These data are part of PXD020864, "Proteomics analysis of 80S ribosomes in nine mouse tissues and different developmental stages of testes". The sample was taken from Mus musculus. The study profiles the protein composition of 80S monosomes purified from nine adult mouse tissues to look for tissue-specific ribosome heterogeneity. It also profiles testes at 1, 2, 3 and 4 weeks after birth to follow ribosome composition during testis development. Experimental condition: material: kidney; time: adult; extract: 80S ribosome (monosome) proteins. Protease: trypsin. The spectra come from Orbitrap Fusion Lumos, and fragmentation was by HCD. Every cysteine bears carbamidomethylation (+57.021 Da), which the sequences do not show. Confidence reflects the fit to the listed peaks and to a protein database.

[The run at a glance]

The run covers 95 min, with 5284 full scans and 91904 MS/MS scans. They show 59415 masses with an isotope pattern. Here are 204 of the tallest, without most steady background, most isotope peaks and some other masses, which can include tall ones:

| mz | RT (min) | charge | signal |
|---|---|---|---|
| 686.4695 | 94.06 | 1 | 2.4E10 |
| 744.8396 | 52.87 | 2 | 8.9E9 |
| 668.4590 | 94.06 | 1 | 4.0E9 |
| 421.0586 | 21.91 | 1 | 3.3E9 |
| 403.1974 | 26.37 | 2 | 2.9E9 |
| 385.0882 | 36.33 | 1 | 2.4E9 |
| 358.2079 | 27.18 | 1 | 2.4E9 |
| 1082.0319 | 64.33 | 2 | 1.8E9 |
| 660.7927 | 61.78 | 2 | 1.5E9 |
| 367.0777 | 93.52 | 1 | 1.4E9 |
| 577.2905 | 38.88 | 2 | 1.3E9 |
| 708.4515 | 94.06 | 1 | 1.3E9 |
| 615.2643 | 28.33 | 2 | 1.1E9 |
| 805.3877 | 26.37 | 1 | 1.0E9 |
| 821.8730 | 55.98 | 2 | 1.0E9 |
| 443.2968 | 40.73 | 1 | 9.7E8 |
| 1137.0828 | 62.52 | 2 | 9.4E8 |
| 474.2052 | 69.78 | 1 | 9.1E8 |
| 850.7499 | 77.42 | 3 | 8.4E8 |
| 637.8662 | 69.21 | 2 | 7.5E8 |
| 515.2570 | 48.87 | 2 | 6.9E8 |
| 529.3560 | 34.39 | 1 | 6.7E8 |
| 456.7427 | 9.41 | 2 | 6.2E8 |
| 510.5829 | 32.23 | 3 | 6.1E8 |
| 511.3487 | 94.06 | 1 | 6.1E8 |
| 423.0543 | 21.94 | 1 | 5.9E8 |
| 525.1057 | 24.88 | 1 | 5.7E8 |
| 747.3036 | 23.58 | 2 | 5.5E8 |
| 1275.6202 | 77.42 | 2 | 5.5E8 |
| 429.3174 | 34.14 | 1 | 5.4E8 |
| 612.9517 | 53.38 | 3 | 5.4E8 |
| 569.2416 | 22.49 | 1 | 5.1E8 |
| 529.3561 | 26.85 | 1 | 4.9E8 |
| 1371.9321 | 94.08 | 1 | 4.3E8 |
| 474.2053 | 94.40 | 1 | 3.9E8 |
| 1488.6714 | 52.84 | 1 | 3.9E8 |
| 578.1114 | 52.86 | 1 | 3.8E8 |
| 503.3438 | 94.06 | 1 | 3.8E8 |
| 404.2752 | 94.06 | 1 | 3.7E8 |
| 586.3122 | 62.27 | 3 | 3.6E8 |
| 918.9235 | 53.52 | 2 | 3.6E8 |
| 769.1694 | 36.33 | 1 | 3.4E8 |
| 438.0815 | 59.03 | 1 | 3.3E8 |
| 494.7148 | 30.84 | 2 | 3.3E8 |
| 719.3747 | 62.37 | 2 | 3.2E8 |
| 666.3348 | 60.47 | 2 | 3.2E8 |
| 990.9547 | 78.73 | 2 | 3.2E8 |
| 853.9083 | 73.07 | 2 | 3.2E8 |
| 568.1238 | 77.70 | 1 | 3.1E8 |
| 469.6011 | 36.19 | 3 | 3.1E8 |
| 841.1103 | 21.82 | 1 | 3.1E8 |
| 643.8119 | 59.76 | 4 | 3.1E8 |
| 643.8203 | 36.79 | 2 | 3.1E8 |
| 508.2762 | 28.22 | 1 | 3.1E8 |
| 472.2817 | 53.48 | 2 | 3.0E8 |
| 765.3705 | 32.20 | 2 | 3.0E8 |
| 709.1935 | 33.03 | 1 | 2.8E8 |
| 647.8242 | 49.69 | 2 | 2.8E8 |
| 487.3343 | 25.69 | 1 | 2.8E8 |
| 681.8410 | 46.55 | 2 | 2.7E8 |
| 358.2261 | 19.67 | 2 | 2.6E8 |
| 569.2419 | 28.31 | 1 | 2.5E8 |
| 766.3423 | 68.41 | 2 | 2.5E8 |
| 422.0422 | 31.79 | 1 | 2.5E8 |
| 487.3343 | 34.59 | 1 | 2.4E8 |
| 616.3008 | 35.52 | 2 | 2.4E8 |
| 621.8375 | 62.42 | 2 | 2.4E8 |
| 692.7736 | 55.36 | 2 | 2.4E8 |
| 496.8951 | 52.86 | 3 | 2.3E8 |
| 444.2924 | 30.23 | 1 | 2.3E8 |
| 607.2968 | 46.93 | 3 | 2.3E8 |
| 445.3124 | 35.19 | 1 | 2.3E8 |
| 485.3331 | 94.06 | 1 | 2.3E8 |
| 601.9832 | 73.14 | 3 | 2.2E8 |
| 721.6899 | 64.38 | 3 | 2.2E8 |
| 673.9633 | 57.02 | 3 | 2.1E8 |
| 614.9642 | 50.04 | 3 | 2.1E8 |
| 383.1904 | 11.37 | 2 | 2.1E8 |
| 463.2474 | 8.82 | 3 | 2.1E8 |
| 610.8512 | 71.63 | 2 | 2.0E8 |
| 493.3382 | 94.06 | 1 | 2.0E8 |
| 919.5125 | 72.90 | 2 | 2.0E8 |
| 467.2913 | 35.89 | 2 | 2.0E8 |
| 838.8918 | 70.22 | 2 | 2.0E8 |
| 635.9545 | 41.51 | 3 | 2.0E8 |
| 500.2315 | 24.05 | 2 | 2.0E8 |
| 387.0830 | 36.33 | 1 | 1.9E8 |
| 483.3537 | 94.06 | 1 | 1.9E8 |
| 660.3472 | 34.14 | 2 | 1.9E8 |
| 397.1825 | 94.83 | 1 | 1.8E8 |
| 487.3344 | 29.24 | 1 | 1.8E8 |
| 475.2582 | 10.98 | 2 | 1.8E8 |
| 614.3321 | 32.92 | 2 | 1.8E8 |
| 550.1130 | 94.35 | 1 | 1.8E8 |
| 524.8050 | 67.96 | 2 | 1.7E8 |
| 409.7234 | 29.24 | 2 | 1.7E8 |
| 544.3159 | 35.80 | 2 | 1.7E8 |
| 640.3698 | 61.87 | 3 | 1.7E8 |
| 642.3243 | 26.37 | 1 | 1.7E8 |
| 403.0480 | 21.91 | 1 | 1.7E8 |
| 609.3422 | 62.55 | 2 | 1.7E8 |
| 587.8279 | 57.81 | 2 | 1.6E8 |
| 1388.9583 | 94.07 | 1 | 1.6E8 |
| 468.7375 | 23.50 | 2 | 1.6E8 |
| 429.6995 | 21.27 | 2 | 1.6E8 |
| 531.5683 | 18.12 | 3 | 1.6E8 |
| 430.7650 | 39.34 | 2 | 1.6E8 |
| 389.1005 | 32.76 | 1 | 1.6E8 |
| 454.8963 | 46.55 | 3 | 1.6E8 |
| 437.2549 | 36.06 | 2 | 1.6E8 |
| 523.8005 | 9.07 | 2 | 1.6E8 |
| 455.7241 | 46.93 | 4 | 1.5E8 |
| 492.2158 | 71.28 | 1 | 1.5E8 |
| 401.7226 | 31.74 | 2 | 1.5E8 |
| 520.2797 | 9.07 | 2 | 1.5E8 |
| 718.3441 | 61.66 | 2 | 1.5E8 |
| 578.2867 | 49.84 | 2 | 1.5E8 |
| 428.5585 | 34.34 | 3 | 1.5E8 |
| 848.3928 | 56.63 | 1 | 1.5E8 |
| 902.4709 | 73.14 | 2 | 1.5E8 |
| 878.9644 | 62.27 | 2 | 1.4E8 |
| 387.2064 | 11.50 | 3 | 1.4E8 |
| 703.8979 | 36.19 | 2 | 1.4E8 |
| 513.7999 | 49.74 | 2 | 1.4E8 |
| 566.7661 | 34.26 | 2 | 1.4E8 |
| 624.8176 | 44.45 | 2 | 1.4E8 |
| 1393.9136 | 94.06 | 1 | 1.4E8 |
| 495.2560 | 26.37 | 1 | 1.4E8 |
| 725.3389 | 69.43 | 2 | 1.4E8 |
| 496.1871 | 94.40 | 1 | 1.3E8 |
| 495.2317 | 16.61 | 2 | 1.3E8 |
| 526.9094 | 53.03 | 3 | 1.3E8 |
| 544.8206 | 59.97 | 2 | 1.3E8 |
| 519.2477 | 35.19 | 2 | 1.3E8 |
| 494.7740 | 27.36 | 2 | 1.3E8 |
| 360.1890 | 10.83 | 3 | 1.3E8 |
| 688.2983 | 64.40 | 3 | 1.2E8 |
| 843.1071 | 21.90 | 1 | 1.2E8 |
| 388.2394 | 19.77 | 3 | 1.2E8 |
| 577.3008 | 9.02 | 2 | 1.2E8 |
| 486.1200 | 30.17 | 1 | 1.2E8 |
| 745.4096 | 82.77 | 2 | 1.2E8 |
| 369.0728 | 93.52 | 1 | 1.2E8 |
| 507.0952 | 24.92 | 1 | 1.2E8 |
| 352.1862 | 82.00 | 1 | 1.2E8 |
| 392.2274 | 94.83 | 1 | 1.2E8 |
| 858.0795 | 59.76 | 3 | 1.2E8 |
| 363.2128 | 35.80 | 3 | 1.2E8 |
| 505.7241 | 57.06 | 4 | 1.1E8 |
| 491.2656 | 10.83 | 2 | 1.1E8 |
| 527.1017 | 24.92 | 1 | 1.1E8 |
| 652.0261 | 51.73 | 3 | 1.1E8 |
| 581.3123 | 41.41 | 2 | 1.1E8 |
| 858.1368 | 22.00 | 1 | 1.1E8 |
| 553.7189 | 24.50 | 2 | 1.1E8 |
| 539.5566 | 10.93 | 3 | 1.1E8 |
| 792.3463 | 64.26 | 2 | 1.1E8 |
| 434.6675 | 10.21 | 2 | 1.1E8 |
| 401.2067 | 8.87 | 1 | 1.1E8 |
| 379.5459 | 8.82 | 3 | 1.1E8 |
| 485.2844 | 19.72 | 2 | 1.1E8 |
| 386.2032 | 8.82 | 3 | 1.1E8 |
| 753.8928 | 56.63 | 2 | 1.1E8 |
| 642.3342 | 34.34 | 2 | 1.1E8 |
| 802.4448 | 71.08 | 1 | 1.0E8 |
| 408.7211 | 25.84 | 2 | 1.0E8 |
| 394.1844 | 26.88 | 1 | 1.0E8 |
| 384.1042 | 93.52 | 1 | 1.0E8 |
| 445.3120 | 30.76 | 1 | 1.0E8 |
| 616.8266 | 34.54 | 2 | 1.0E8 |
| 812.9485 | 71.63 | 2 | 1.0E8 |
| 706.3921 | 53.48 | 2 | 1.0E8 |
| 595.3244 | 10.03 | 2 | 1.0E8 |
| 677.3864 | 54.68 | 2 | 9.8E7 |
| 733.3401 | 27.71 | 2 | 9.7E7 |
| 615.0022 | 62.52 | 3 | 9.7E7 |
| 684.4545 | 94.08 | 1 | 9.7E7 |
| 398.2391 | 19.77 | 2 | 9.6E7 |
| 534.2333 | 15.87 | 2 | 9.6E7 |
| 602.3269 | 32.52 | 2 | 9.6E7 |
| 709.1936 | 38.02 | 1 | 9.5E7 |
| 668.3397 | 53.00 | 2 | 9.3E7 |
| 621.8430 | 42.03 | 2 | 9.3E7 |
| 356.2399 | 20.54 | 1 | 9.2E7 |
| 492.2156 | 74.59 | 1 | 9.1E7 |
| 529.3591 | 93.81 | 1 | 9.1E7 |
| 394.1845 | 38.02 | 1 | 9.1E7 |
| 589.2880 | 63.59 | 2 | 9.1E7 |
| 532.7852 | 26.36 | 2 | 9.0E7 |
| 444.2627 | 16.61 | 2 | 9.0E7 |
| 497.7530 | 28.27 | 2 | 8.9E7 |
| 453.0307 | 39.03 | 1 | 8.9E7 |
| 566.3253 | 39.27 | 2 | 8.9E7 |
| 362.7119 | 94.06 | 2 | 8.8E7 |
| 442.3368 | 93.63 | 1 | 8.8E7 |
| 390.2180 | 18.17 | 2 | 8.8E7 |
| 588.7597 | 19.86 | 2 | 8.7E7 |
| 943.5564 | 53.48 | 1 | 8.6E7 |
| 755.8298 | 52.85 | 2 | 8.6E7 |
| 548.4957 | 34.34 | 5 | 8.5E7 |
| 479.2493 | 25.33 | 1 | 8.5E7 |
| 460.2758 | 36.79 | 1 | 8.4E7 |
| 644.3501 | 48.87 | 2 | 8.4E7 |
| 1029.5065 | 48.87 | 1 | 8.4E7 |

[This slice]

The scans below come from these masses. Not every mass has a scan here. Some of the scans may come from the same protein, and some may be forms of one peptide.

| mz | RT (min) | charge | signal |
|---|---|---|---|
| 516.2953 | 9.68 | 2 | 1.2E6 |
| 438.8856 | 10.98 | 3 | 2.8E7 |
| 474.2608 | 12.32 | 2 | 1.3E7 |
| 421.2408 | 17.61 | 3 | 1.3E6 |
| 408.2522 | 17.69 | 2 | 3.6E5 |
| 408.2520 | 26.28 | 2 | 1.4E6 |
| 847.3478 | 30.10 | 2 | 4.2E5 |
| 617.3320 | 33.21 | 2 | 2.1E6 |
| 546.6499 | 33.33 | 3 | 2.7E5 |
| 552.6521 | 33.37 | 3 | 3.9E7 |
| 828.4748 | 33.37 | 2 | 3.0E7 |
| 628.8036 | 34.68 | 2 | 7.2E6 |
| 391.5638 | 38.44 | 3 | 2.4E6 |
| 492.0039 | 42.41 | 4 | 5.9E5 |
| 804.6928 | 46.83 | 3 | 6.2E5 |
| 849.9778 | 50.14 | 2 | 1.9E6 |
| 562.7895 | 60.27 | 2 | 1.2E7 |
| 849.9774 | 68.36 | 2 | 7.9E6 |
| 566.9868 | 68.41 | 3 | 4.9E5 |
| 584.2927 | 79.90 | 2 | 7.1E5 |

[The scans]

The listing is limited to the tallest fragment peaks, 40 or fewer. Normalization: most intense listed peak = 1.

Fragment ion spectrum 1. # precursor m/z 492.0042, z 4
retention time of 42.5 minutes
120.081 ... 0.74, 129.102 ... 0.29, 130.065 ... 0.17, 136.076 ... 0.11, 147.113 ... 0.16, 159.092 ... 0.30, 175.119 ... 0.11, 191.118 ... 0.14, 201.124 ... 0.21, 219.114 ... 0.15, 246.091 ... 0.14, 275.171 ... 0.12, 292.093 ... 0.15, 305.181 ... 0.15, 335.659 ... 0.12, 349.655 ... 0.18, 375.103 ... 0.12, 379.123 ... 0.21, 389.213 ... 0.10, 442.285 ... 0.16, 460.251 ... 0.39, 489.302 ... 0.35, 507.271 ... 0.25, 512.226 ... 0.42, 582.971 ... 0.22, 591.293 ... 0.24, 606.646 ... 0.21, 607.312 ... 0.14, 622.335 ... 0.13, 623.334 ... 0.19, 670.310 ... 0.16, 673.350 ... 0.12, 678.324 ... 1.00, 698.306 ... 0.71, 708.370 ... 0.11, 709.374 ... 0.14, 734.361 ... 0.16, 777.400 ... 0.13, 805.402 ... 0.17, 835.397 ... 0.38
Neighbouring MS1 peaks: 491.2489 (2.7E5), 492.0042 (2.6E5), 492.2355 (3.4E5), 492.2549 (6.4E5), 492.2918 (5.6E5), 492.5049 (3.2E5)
Top hit: FAIYRWDPDKTGDKPR (0.90)
Source protein: Succinate dehydrogenase [ubiquinone] iron-sulfur subunit, mitochondrial (Sdhb, Q9CQA3)
Interpreted peaks: 175.119 = y_1 | 673.350 = y_6 | 507.271 = y_9^2+ | 582.971 = y_14^3+ | 606.646 = y_15^3+ | 219.114 = b_2 | 191.118 = a_2 | 120.081 = immonium F | 136.076 = immonium Y | 159.092 = immonium W

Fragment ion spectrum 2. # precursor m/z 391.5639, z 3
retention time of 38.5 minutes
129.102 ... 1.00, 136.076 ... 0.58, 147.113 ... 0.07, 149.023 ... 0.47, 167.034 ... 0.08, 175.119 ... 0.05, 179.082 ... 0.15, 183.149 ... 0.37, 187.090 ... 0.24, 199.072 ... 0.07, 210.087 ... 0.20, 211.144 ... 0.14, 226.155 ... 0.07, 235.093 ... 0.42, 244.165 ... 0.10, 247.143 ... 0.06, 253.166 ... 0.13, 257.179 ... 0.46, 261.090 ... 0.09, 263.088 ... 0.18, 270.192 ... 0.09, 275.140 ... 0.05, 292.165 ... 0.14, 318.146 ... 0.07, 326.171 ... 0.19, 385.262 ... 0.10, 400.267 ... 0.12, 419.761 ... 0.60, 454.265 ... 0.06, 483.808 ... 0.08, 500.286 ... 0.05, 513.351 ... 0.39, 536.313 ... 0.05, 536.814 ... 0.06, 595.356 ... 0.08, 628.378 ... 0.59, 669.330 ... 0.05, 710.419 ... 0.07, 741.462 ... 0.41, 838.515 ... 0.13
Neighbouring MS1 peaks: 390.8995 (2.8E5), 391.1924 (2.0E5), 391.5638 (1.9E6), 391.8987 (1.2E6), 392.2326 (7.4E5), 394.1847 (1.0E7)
Top hit: [+43.0058]-YKPLDLRPK (0.85) or another sequence or form (0.15)
Source protein: Large ribosomal subunit protein uL29 (Rpl35, Q6ZWV7)
Interpreted peaks: 147.113 = y_1 | 244.165 = y_2 | 400.267 = y_3 | 513.351 = y_4 | 257.179 = y_4^2+ | 628.378 = y_5 | 741.462 = y_6 | 838.515 = y_7 | 419.761 = y_7^2+ | 483.808 = y_8^2+ | 129.102 = y_1-18 | 226.155 = y_2-18 | 318.146 = b_2-17 | 179.082 = a_1 | 183.149 = internal PL-28 | 211.144 = internal PL | 270.192 = internal LR | 326.171 = internal PLD | 454.265 = internal KPLD | 595.356 = internal PLDLR | 136.076 = immonium Y

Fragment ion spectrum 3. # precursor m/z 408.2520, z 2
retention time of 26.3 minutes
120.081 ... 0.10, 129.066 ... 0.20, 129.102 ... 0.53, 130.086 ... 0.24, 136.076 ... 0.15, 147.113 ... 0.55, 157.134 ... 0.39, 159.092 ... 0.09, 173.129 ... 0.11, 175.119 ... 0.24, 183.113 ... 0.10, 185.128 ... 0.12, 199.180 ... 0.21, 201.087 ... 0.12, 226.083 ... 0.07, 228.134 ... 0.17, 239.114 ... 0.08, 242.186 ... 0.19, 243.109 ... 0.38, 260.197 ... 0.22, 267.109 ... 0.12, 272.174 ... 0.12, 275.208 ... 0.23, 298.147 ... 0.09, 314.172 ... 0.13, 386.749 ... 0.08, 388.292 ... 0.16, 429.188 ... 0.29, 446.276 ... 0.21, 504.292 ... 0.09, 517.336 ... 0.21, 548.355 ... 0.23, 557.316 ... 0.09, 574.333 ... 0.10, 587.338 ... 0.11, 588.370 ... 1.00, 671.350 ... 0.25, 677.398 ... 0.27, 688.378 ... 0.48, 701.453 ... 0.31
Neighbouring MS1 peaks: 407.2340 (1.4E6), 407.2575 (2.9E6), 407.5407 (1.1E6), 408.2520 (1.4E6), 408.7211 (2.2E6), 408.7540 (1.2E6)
Top hit: [+43.0058]-AIAEIKK (0.70) or NLAELKK (0.15) or another sequence or form (0.15)
More than one peptide fits the precursor and some of the fragments.
Source protein: Succinate dehydrogenase [ubiquinone] iron-sulfur subunit, mitochondrial (Sdhb, Q9CQA3) (or a close relative), if the peptide is right
Interpreted peaks, assuming the first: 147.113 = y_1 | 275.208 = y_2 | 388.292 = y_3 | 517.336 = y_4 | 588.370 = y_5 | 701.453 = y_6 | 228.134 = b_2 | 129.102 = y_1-18 | 130.086 = y_1-17 | 314.172 = internal IAE

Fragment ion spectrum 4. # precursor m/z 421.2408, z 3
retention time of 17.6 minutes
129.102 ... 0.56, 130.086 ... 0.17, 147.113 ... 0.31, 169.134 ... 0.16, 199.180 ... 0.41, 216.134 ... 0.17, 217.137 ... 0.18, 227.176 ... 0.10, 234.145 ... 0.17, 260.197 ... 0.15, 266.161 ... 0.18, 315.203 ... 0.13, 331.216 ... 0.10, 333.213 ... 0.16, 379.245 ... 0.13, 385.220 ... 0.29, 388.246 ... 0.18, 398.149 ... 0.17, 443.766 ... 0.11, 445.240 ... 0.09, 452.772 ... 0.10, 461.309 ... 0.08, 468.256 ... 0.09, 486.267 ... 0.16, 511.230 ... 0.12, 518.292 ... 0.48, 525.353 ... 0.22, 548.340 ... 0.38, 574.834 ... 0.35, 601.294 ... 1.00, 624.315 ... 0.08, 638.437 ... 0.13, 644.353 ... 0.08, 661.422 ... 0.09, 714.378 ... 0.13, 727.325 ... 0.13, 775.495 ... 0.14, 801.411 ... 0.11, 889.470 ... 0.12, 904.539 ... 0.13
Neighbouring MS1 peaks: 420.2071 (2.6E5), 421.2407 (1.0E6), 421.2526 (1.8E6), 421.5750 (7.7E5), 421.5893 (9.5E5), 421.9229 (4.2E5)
Top hit: RIDTDLSKVSK (0.99)
Source protein: Succinate dehydrogenase [ubiquinone] iron-sulfur subunit, mitochondrial (Sdhb, Q9CQA3)
Interpreted peaks: 147.113 = y_1 | 234.145 = y_2 | 333.213 = y_3 | 461.309 = y_4 | 548.340 = y_5 | 661.422 = y_6 | 331.216 = y_6^2+ | 385.220 = b_3 | 486.267 = b_4 | 601.294 = b_5 | 714.378 = b_6 | 801.411 = b_7 | 129.102 = y_1-18 | 130.086 = y_1-17 | 216.134 = y_2-18 | 315.203 = y_3-18 | 266.161 = y_5-17^2+ | 468.256 = b_4-18

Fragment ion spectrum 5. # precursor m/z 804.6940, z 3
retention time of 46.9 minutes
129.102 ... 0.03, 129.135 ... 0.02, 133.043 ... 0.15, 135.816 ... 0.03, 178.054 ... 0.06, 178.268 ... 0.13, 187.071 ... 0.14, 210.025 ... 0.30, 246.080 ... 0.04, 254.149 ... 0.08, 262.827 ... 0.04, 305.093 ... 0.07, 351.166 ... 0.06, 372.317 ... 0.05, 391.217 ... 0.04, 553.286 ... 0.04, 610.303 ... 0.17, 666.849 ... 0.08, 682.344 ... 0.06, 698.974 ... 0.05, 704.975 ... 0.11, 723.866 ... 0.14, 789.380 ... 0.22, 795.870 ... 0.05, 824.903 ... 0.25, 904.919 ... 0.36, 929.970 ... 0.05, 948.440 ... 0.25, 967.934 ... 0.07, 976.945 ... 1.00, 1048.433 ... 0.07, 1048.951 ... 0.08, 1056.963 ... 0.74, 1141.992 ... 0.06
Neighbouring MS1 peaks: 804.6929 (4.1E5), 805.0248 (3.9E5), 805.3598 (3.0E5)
Top hit: EGICGSCAMNINGGNTLACTRR (0.99)
Source protein: Succinate dehydrogenase [ubiquinone] iron-sulfur subunit, mitochondrial (Sdhb, Q9CQA3)
Interpreted peaks: 553.286 = y_10^2+ | 610.303 = y_11^2+ | 666.849 = y_12^2+ | 723.866 = y_13^2+ | 789.380 = y_14^2+ | 824.903 = y_15^2+ | 904.919 = y_16^2+ | 948.440 = y_17^2+ | 976.945 = y_18^2+ | 1056.963 = y_19^2+ | 704.975 = y_19^3+ | 187.071 = b_2 | 967.934 = y_18-18^2+ | 305.093 = internal CGS | 133.043 = immonium C(cam)

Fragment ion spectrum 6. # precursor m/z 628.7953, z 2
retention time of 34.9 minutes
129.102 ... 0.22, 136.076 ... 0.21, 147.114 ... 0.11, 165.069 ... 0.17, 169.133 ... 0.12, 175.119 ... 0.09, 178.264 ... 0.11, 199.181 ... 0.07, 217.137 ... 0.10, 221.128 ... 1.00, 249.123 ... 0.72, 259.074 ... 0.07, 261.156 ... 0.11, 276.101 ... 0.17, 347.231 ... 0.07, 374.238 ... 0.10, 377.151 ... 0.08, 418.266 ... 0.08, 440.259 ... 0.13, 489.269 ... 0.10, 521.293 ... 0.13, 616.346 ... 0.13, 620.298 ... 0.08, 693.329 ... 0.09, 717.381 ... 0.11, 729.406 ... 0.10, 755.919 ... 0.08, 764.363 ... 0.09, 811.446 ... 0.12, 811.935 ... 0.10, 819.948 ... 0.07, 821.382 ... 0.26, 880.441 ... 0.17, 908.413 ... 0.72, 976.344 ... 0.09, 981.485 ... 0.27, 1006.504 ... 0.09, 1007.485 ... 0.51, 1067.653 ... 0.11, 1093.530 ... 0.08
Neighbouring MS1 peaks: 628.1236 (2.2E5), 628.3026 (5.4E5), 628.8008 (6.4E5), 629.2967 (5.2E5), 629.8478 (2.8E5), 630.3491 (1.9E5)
Top hit: M[+15.9949]QTYEVDLNK (0.99)
Source protein: Succinate dehydrogenase [ubiquinone] iron-sulfur subunit, mitochondrial (Sdhb, Q9CQA3)
Interpreted peaks: 147.114 = y_1 | 261.156 = y_2 | 374.238 = y_3 | 489.269 = y_4 | 717.381 = y_6 | 880.441 = y_7 | 981.485 = y_8 | 276.101 = b_2 | 377.151 = b_3 | 129.102 = y_1-18 | 259.074 = b_2-17 | 136.076 = immonium Y
Probable co-eluting peptide: TFVSGACDASIK/2 at m/z 628.30, with 249.123 = b_2 | 347.231 = y_3 | 418.266 = y_4 | 764.363 = y_7 | 821.382 = y_8 | 908.413 = y_9 | 1007.485 = y_10

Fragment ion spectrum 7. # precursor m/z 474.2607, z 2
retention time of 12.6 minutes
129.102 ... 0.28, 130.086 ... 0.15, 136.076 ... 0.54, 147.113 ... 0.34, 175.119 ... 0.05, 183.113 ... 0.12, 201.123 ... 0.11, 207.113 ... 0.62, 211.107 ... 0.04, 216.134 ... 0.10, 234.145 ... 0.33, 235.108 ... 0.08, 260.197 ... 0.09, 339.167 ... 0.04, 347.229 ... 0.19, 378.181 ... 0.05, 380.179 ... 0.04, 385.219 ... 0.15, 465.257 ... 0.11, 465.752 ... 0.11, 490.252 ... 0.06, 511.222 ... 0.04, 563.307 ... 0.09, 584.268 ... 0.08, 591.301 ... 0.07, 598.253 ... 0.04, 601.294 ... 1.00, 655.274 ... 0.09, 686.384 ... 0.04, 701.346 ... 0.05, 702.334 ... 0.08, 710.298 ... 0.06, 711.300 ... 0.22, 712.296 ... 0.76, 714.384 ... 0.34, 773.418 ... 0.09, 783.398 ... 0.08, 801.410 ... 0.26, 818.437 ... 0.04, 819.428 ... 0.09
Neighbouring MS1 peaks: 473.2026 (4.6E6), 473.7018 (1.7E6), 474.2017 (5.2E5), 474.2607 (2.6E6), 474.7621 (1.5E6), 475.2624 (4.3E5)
Relative to scan 4, this peptide measures about 314.19 Da lighter. Recurring here: scan 4's b_3, b_5, b_6, b_7, y_1 and y_2. Moved by the same mass: scan 4's y_6 to 347.229 (y_3 here).
Top hit: RIDTDLSK (0.99)
Source protein: Succinate dehydrogenase [ubiquinone] iron-sulfur subunit, mitochondrial (Sdhb, Q9CQA3)
Interpreted peaks: 147.113 = y_1 | 234.145 = y_2 | 347.229 = y_3 | 563.307 = y_5 | 385.219 = b_3 | 601.294 = b_5 | 714.384 = b_6 | 801.410 = b_7 | 129.102 = y_1-18 | 130.086 = y_1-17 | 216.134 = y_2-18 | 584.268 = b_5-17 | 783.398 = b_7-18 | 686.384 = a_6 | 773.418 = a_7 | 465.257 = p-18^2+ | 465.752 = p-17^2+ | 183.113 = internal LS-18 | 201.123 = internal LS

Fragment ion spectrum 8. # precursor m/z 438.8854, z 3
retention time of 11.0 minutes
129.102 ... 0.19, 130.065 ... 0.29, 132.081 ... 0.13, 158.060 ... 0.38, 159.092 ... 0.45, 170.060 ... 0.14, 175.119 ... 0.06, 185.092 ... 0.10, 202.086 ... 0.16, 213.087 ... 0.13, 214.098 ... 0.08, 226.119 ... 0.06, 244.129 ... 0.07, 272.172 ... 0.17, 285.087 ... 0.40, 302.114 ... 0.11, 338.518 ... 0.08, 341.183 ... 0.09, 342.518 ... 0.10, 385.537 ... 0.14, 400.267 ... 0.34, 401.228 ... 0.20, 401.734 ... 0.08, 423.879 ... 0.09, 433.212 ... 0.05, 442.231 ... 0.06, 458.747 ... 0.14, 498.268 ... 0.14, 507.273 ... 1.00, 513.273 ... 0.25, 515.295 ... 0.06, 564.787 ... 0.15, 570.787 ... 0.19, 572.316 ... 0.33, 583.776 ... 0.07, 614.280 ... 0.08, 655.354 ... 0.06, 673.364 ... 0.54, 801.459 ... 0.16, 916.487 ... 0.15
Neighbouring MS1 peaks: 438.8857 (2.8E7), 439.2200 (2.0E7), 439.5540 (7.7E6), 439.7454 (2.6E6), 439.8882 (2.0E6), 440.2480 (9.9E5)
Relative to scan 1, the neutral mass is about 650.35 Da lighter. Shared peaks include scan 1's y_1, y_6 and y_9^2+.
Top hit: WDPDKTGDKPR (0.99)
Source protein: Succinate dehydrogenase [ubiquinone] iron-sulfur subunit, mitochondrial (Sdhb, Q9CQA3)
Interpreted peaks: 175.119 = y_1 | 272.172 = y_2 | 400.267 = y_3 | 515.295 = y_4 | 572.316 = y_5 | 673.364 = y_6 | 801.459 = y_7 | 916.487 = y_8 | 458.747 = y_8^2+ | 507.273 = y_9^2+ | 338.518 = y_9^3+ | 564.787 = y_10^2+ | 302.114 = b_2 | 498.268 = y_4-17 | 655.354 = y_6-18 | 433.212 = p-17^3+ | 185.092 = internal DP-28 | 213.087 = internal DP | 244.129 = internal DK | 341.183 = internal PDK | 442.231 = internal PDKT | 614.280 = internal PDKTGD | 159.092 = immonium W

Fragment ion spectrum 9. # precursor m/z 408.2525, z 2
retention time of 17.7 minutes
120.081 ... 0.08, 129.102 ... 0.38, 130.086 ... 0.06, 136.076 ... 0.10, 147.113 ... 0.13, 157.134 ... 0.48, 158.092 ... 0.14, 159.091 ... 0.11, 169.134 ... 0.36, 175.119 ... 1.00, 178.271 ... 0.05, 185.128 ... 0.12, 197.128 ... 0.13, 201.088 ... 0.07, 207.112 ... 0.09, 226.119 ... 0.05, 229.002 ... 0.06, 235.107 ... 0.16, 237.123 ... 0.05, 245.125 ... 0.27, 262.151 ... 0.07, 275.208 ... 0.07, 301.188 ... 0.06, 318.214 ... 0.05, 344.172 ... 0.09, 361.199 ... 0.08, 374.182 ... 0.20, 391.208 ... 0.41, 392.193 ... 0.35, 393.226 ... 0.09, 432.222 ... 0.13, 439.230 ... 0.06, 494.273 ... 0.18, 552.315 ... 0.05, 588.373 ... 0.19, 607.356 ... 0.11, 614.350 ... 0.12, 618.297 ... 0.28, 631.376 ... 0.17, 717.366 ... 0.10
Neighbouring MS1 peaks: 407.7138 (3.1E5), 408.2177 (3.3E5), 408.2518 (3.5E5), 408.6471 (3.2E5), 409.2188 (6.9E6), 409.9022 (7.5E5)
Top hit: AIAEIK[+43.0058]K (0.45) or another sequence or form (0.55)
Source protein: Succinate dehydrogenase [ubiquinone] iron-sulfur subunit, mitochondrial (Sdhb, Q9CQA3) (or a close relative), if the peptide is right
Interpreted peaks: 147.113 = y_1 | 318.214 = y_2 | 631.376 = y_5 | 185.128 = b_2 | 129.102 = y_1-18 | 130.086 = y_1-17 | 301.188 = y_2-17 | 614.350 = y_5-17 | 157.134 = a_2

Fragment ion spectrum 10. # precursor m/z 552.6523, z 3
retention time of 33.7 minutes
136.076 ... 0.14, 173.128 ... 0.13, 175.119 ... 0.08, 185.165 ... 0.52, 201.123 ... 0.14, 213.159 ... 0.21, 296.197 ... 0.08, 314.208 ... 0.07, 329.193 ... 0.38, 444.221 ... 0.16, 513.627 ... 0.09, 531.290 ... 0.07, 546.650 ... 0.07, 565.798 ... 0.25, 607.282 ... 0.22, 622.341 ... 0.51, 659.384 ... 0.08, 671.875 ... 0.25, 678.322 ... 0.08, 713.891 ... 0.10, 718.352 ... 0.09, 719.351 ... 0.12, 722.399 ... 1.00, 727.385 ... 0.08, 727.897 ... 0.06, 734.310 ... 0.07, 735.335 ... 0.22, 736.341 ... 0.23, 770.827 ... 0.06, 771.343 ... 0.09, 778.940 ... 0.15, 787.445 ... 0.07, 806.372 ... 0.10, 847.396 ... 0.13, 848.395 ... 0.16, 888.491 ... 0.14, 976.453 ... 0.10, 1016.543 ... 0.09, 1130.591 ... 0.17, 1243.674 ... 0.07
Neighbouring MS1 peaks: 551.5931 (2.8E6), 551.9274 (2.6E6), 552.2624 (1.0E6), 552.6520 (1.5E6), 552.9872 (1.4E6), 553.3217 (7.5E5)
Top hit: VLTVINQTQKENLR (0.99)
Source protein: Large ribosomal subunit protein uL29 (Rpl35, Q6ZWV7)
Interpreted peaks: 175.119 = y_1 | 531.290 = y_4 | 659.384 = y_5 | 787.445 = y_6 | 888.491 = y_7 | 1016.543 = y_8 | 1130.591 = y_9 | 565.798 = y_9^2+ | 1243.674 = y_10 | 622.341 = y_10^2+ | 671.875 = y_11^2+ | 722.399 = y_12^2+ | 778.940 = y_13^2+ | 213.159 = b_2 | 314.208 = b_3 | 713.891 = y_12-17^2+ | 296.197 = b_3-18 | 185.165 = a_2 | 546.650 = p-18^3+ | 173.128 = internal TV-28 | 201.123 = internal TV
Probable co-eluting peptide: IFRDGEEAGAYDGPR/3 at m/z 551.59, with 329.193 = y_3 | 444.221 = y_4 | 607.282 = y_5 | 678.322 = y_6 | 718.352 = b_6 | 847.396 = b_7

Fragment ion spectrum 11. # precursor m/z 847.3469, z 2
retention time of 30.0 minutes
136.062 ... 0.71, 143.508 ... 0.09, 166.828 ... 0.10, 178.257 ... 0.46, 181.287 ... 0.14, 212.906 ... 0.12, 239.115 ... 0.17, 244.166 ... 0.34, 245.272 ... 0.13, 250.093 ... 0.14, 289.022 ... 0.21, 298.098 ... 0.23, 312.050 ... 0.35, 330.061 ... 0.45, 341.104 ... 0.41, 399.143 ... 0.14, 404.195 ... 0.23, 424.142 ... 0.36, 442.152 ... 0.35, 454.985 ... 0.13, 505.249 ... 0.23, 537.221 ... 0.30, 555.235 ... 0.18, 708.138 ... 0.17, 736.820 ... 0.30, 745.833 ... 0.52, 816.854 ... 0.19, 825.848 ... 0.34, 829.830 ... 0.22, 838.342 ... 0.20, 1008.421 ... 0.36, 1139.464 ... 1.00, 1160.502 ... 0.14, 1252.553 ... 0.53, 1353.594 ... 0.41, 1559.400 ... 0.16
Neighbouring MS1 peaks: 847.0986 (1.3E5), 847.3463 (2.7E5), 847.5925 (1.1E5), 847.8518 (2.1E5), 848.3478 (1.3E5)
Top hit: [+43.0058]-CHTIMNCTQTCPK (0.90)
Source protein: Succinate dehydrogenase [ubiquinone] iron-sulfur subunit, mitochondrial (Sdhb, Q9CQA3)
Interpreted peaks: 244.166 = y_2 | 404.195 = y_3 | 505.249 = y_4 | 1008.421 = y_8 | 1139.464 = y_9 | 1252.553 = y_10 | 1353.594 = y_11 | 745.833 = y_12^2+ | 341.104 = b_2 | 442.152 = b_3 | 555.235 = b_4 | 736.820 = y_12-18^2+ | 424.142 = b_3-18 | 537.221 = b_4-18 | 838.342 = p-18^2+ | 239.115 = internal HT

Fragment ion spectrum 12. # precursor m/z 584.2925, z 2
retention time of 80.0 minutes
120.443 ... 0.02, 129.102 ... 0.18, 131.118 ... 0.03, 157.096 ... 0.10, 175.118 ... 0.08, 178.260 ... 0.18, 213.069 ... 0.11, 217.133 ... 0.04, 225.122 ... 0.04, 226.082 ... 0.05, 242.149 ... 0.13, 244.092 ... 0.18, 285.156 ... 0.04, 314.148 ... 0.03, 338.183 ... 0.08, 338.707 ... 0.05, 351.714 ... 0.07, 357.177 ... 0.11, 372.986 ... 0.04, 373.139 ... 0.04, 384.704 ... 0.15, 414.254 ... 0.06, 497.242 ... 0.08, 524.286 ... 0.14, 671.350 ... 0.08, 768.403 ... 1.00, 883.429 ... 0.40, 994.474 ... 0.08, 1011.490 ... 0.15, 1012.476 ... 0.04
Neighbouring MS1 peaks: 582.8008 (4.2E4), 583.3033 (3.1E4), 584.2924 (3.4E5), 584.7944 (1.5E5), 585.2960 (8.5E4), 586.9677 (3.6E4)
Top hit: [+43.0058]-LQDPFSVYR (0.85) or another sequence or form (0.15)
Source protein: Succinate dehydrogenase [ubiquinone] iron-sulfur subunit, mitochondrial (Sdhb, Q9CQA3)
Interpreted peaks: 175.118 = y_1 | 338.183 = y_2 | 524.286 = y_4 | 671.350 = y_5 | 768.403 = y_6 | 384.704 = y_6^2+ | 883.429 = y_7 | 1011.490 = y_8 | 157.096 = b_1 | 285.156 = b_2 | 497.242 = b_4 | 994.474 = y_8-17 | 129.102 = a_1 | 244.092 = internal QD

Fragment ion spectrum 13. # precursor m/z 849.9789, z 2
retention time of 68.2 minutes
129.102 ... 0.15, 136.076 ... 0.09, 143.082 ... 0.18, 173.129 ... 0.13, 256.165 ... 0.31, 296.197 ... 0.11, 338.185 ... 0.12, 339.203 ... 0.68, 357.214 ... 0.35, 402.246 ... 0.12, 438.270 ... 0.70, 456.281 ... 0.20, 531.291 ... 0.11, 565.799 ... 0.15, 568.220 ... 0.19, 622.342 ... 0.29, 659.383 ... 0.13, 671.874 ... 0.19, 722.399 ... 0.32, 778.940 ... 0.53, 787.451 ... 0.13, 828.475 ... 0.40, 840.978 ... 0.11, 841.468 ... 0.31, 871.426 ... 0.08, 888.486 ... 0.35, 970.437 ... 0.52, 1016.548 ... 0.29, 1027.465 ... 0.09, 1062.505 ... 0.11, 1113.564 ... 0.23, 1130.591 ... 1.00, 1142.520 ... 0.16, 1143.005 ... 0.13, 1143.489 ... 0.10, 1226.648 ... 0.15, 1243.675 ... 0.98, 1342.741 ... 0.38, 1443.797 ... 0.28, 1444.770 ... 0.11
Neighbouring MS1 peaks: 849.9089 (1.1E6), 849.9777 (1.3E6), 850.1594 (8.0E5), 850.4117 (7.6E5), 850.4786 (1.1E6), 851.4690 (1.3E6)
Relative to scan 10, this peptide measures about 43.01 Da heavier. Shared peaks include scan 10's y_8, y_9, y_9^2+, y_10, y_10^2+, y_11^2+, y_12^2+ and y_13^2+. Shifted by that mass: that scan's b_2 to 256.165, b_3 to 357.214.
Top hit: [+43.0058]-VLTVINQTQKENLR (0.90)
Source protein: Large ribosomal subunit protein uL29 (Rpl35, Q6ZWV7)
Interpreted peaks: 402.246 = y_3 | 531.291 = y_4 | 659.383 = y_5 | 888.486 = y_7 | 1016.548 = y_8 | 1130.591 = y_9 | 565.799 = y_9^2+ | 1243.675 = y_10 | 622.342 = y_10^2+ | 1342.741 = y_11 | 671.874 = y_11^2+ | 1443.797 = y_12 | 722.399 = y_12^2+ | 778.940 = y_13^2+ | 143.082 = b_1 | 256.165 = b_2 | 357.214 = b_3 | 456.281 = b_4 | 1113.564 = y_9-17 | 1226.648 = y_10-17 | 339.203 = b_3-18 | 438.270 = b_4-18 | 840.978 = p-18^2+ | 841.468 = p-17^2+

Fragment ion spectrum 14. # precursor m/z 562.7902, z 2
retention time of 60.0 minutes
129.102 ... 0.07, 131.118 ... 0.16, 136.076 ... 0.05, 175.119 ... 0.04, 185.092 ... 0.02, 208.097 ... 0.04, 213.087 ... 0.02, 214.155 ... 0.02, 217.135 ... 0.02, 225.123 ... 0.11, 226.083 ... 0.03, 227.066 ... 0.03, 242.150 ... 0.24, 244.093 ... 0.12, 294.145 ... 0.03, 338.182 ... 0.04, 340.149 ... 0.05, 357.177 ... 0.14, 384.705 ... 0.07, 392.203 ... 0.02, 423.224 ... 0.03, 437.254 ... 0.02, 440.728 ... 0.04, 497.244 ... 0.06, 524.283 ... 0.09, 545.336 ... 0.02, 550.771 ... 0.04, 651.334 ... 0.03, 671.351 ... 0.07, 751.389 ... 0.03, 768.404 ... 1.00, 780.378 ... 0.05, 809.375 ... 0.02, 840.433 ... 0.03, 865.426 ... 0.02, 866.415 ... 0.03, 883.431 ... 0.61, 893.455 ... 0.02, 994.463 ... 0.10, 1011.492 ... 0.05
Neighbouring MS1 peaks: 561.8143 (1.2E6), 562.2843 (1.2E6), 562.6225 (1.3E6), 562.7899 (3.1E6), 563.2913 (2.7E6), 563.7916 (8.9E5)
Against scan 12, the neutral mass is about 43.00 Da lighter. The peaks in common include scan 12's y_1, y_2, y_4, y_5, y_6, y_6^2+, y_7 and y_8. Moved by the same mass: that scan's b_2 to 242.150.
Top hit: LQDPFSVYR (0.99)
Source protein: Succinate dehydrogenase [ubiquinone] iron-sulfur subunit, mitochondrial (Sdhb, Q9CQA3)
Interpreted peaks: 175.119 = y_1 | 338.182 = y_2 | 437.254 = y_3 | 524.283 = y_4 | 671.351 = y_5 | 768.404 = y_6 | 384.705 = y_6^2+ | 883.431 = y_7 | 1011.492 = y_8 | 242.150 = b_2 | 357.177 = b_3 | 865.426 = y_7-18 | 994.463 = y_8-17 | 497.244 = y_8-18^2+ | 225.123 = b_2-17 | 340.149 = b_3-17 | 214.155 = a_2 | 185.092 = internal DP-28 | 213.087 = internal DP | 244.093 = internal QD | 136.076 = immonium Y

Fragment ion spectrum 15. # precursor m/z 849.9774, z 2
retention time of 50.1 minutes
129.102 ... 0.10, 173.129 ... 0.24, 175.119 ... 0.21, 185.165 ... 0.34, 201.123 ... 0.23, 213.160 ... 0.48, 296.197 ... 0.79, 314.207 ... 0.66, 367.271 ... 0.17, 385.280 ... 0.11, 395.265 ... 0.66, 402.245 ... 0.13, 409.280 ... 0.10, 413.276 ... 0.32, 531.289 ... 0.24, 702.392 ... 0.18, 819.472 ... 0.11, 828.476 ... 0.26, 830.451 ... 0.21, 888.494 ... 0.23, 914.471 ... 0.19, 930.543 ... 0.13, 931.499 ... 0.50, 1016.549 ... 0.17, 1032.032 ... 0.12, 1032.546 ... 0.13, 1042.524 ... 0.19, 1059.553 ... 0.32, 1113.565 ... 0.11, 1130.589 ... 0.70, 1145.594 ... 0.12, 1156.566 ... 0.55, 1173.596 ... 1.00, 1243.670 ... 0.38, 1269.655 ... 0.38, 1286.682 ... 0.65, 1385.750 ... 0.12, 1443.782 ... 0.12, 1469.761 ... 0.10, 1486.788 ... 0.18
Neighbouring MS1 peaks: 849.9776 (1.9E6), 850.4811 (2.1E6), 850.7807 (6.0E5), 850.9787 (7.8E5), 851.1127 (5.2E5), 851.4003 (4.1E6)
Against scan 10, this peptide measures about 43.01 Da heavier. Recurring here: scan 10's b_2, b_3, y_1 and y_4. Shifted by that mass: that scan's y_5 to 702.392, y_6 to 830.451, y_7 to 931.499, y_8 to 1059.553, y_9 to 1173.596.
Top hit: VLTVINQTQK[+43.0058]ENLR (0.90)
Source protein: Large ribosomal subunit protein uL29 (Rpl35, Q6ZWV7)
Interpreted peaks: 175.119 = y_1 | 402.245 = y_3 | 531.289 = y_4 | 702.392 = y_5 | 830.451 = y_6 | 931.499 = y_7 | 1059.553 = y_8 | 1173.596 = y_9 | 1286.682 = y_10 | 1385.750 = y_11 | 1486.788 = y_12 | 213.160 = b_2 | 314.207 = b_3 | 413.276 = b_4 | 914.471 = y_7-17 | 1042.524 = y_8-17 | 1156.566 = y_9-17 | 1269.655 = y_10-17 | 1469.761 = y_12-17 | 296.197 = b_3-18 | 395.265 = b_4-18 | 185.165 = a_2 | 385.280 = a_4 | 173.129 = internal TV-28 | 201.123 = internal TV

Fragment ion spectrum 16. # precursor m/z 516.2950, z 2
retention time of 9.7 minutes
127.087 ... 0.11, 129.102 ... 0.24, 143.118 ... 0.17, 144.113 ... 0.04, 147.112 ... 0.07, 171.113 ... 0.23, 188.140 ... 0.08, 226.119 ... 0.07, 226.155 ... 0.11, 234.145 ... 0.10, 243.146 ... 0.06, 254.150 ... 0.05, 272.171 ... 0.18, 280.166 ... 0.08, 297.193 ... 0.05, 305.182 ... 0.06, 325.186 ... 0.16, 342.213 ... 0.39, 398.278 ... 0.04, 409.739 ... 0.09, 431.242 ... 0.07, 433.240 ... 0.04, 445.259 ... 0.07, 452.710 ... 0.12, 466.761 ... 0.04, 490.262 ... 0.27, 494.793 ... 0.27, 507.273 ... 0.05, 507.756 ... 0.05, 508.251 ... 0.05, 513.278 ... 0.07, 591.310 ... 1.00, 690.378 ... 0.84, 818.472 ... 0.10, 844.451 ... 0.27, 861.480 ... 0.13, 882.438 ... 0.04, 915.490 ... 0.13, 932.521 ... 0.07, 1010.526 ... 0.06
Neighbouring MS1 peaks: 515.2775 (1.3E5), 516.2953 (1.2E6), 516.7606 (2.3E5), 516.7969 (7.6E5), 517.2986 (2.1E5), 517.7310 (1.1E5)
Top hit: VAK[+43.0058]VTGGAASK (0.90)
Source protein: Large ribosomal subunit protein uL29 (Rpl35, Q6ZWV7)
Interpreted peaks: 147.112 = y_1 | 234.145 = y_2 | 305.182 = y_3 | 433.240 = y_5 | 490.262 = y_6 | 591.310 = y_7 | 690.378 = y_8 | 861.480 = y_9 | 431.242 = y_9^2+ | 932.521 = y_10 | 466.761 = y_10^2+ | 171.113 = b_2 | 342.213 = b_3 | 129.102 = y_1-18 | 844.451 = y_9-17 | 915.490 = y_10-17 | 325.186 = b_3-17 | 143.118 = a_2 | 243.146 = internal AK[+43.0058]

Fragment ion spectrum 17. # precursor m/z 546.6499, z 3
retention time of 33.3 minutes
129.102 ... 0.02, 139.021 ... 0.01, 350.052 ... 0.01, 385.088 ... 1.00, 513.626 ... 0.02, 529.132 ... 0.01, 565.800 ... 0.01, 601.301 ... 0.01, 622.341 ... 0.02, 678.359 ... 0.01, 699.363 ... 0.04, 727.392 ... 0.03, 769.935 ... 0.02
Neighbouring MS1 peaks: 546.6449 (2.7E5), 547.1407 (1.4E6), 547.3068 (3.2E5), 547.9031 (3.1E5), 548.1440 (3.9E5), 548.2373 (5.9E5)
Top hit: VLT[-18.0106]VINQTQKENLR (0.35) or another sequence or form (0.65)
Source protein: Large ribosomal subunit protein uL29 (Rpl35, Q6ZWV7), if the peptide is right
Interpreted peaks: 565.800 = y_9^2+ | 622.341 = y_10^2+ | 769.935 = y_13^2+ | 513.626 = y_13^3+

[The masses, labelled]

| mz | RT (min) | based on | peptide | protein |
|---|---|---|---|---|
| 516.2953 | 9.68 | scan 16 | VAK[+43.0058]VTGGAASK | Rpl35 |
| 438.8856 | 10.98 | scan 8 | WDPDKTGDKPR | Sdhb |
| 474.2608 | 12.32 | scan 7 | RIDTDLSK | Sdhb |
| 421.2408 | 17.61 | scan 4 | RIDTDLSKVSK | Sdhb |
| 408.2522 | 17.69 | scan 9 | AIAEIK[+43.0058]K (only a guess) | Sdhb (or a close relative), if the peptide is right |
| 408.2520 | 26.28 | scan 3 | [+43.0058]-AIAEIKK (uncertain) | Sdhb (or a close relative), if the peptide is right |
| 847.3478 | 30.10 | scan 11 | [+43.0058]-CHTIMNCTQTCPK | Sdhb |
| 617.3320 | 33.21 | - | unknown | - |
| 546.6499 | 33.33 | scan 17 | VLT[-18.0106]VINQTQKENLR (only a guess) | Rpl35, if the peptide is right |
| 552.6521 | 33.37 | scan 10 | VLTVINQTQKENLR | Rpl35 |
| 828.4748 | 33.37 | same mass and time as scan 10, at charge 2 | VLTVINQTQKENLR | Rpl35 |
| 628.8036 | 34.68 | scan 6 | M[+15.9949]QTYEVDLNK | Sdhb |
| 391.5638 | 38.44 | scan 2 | [+43.0058]-YKPLDLRPK | Rpl35 |
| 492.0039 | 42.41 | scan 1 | FAIYRWDPDKTGDKPR | Sdhb |
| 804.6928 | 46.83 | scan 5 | EGICGSCAMNINGGNTLACTRR | Sdhb |
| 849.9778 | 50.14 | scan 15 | VLTVINQTQK[+43.0058]ENLR | Rpl35 |
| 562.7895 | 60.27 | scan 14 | LQDPFSVYR | Sdhb |
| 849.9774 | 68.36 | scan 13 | [+43.0058]-VLTVINQTQKENLR | Rpl35 |
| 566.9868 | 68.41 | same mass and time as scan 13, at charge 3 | [+43.0058]-VLTVINQTQKENLR | Rpl35 |
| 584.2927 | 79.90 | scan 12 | [+43.0058]-LQDPFSVYR | Sdhb |

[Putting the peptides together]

- Scans 1, 4, 5, 6, 7, 8, 11, 12 and 14: 8 peptides of Succinate dehydrogenase [ubiquinone] iron-sulfur subunit, mitochondrial (Sdhb, Q9CQA3). These scans cover residues 44-69, 97-128 and 236-257 of its 282 residues. Scans 3 and 9 may belong here too.
- Scans 2, 10, 13, 15 and 16: 3 peptides of Large ribosomal subunit protein uL29 (Rpl35, Q6ZWV7). These scans cover residues 33-43, 57-70 and 78-86 of its 123 residues. Scan 17 may belong here too.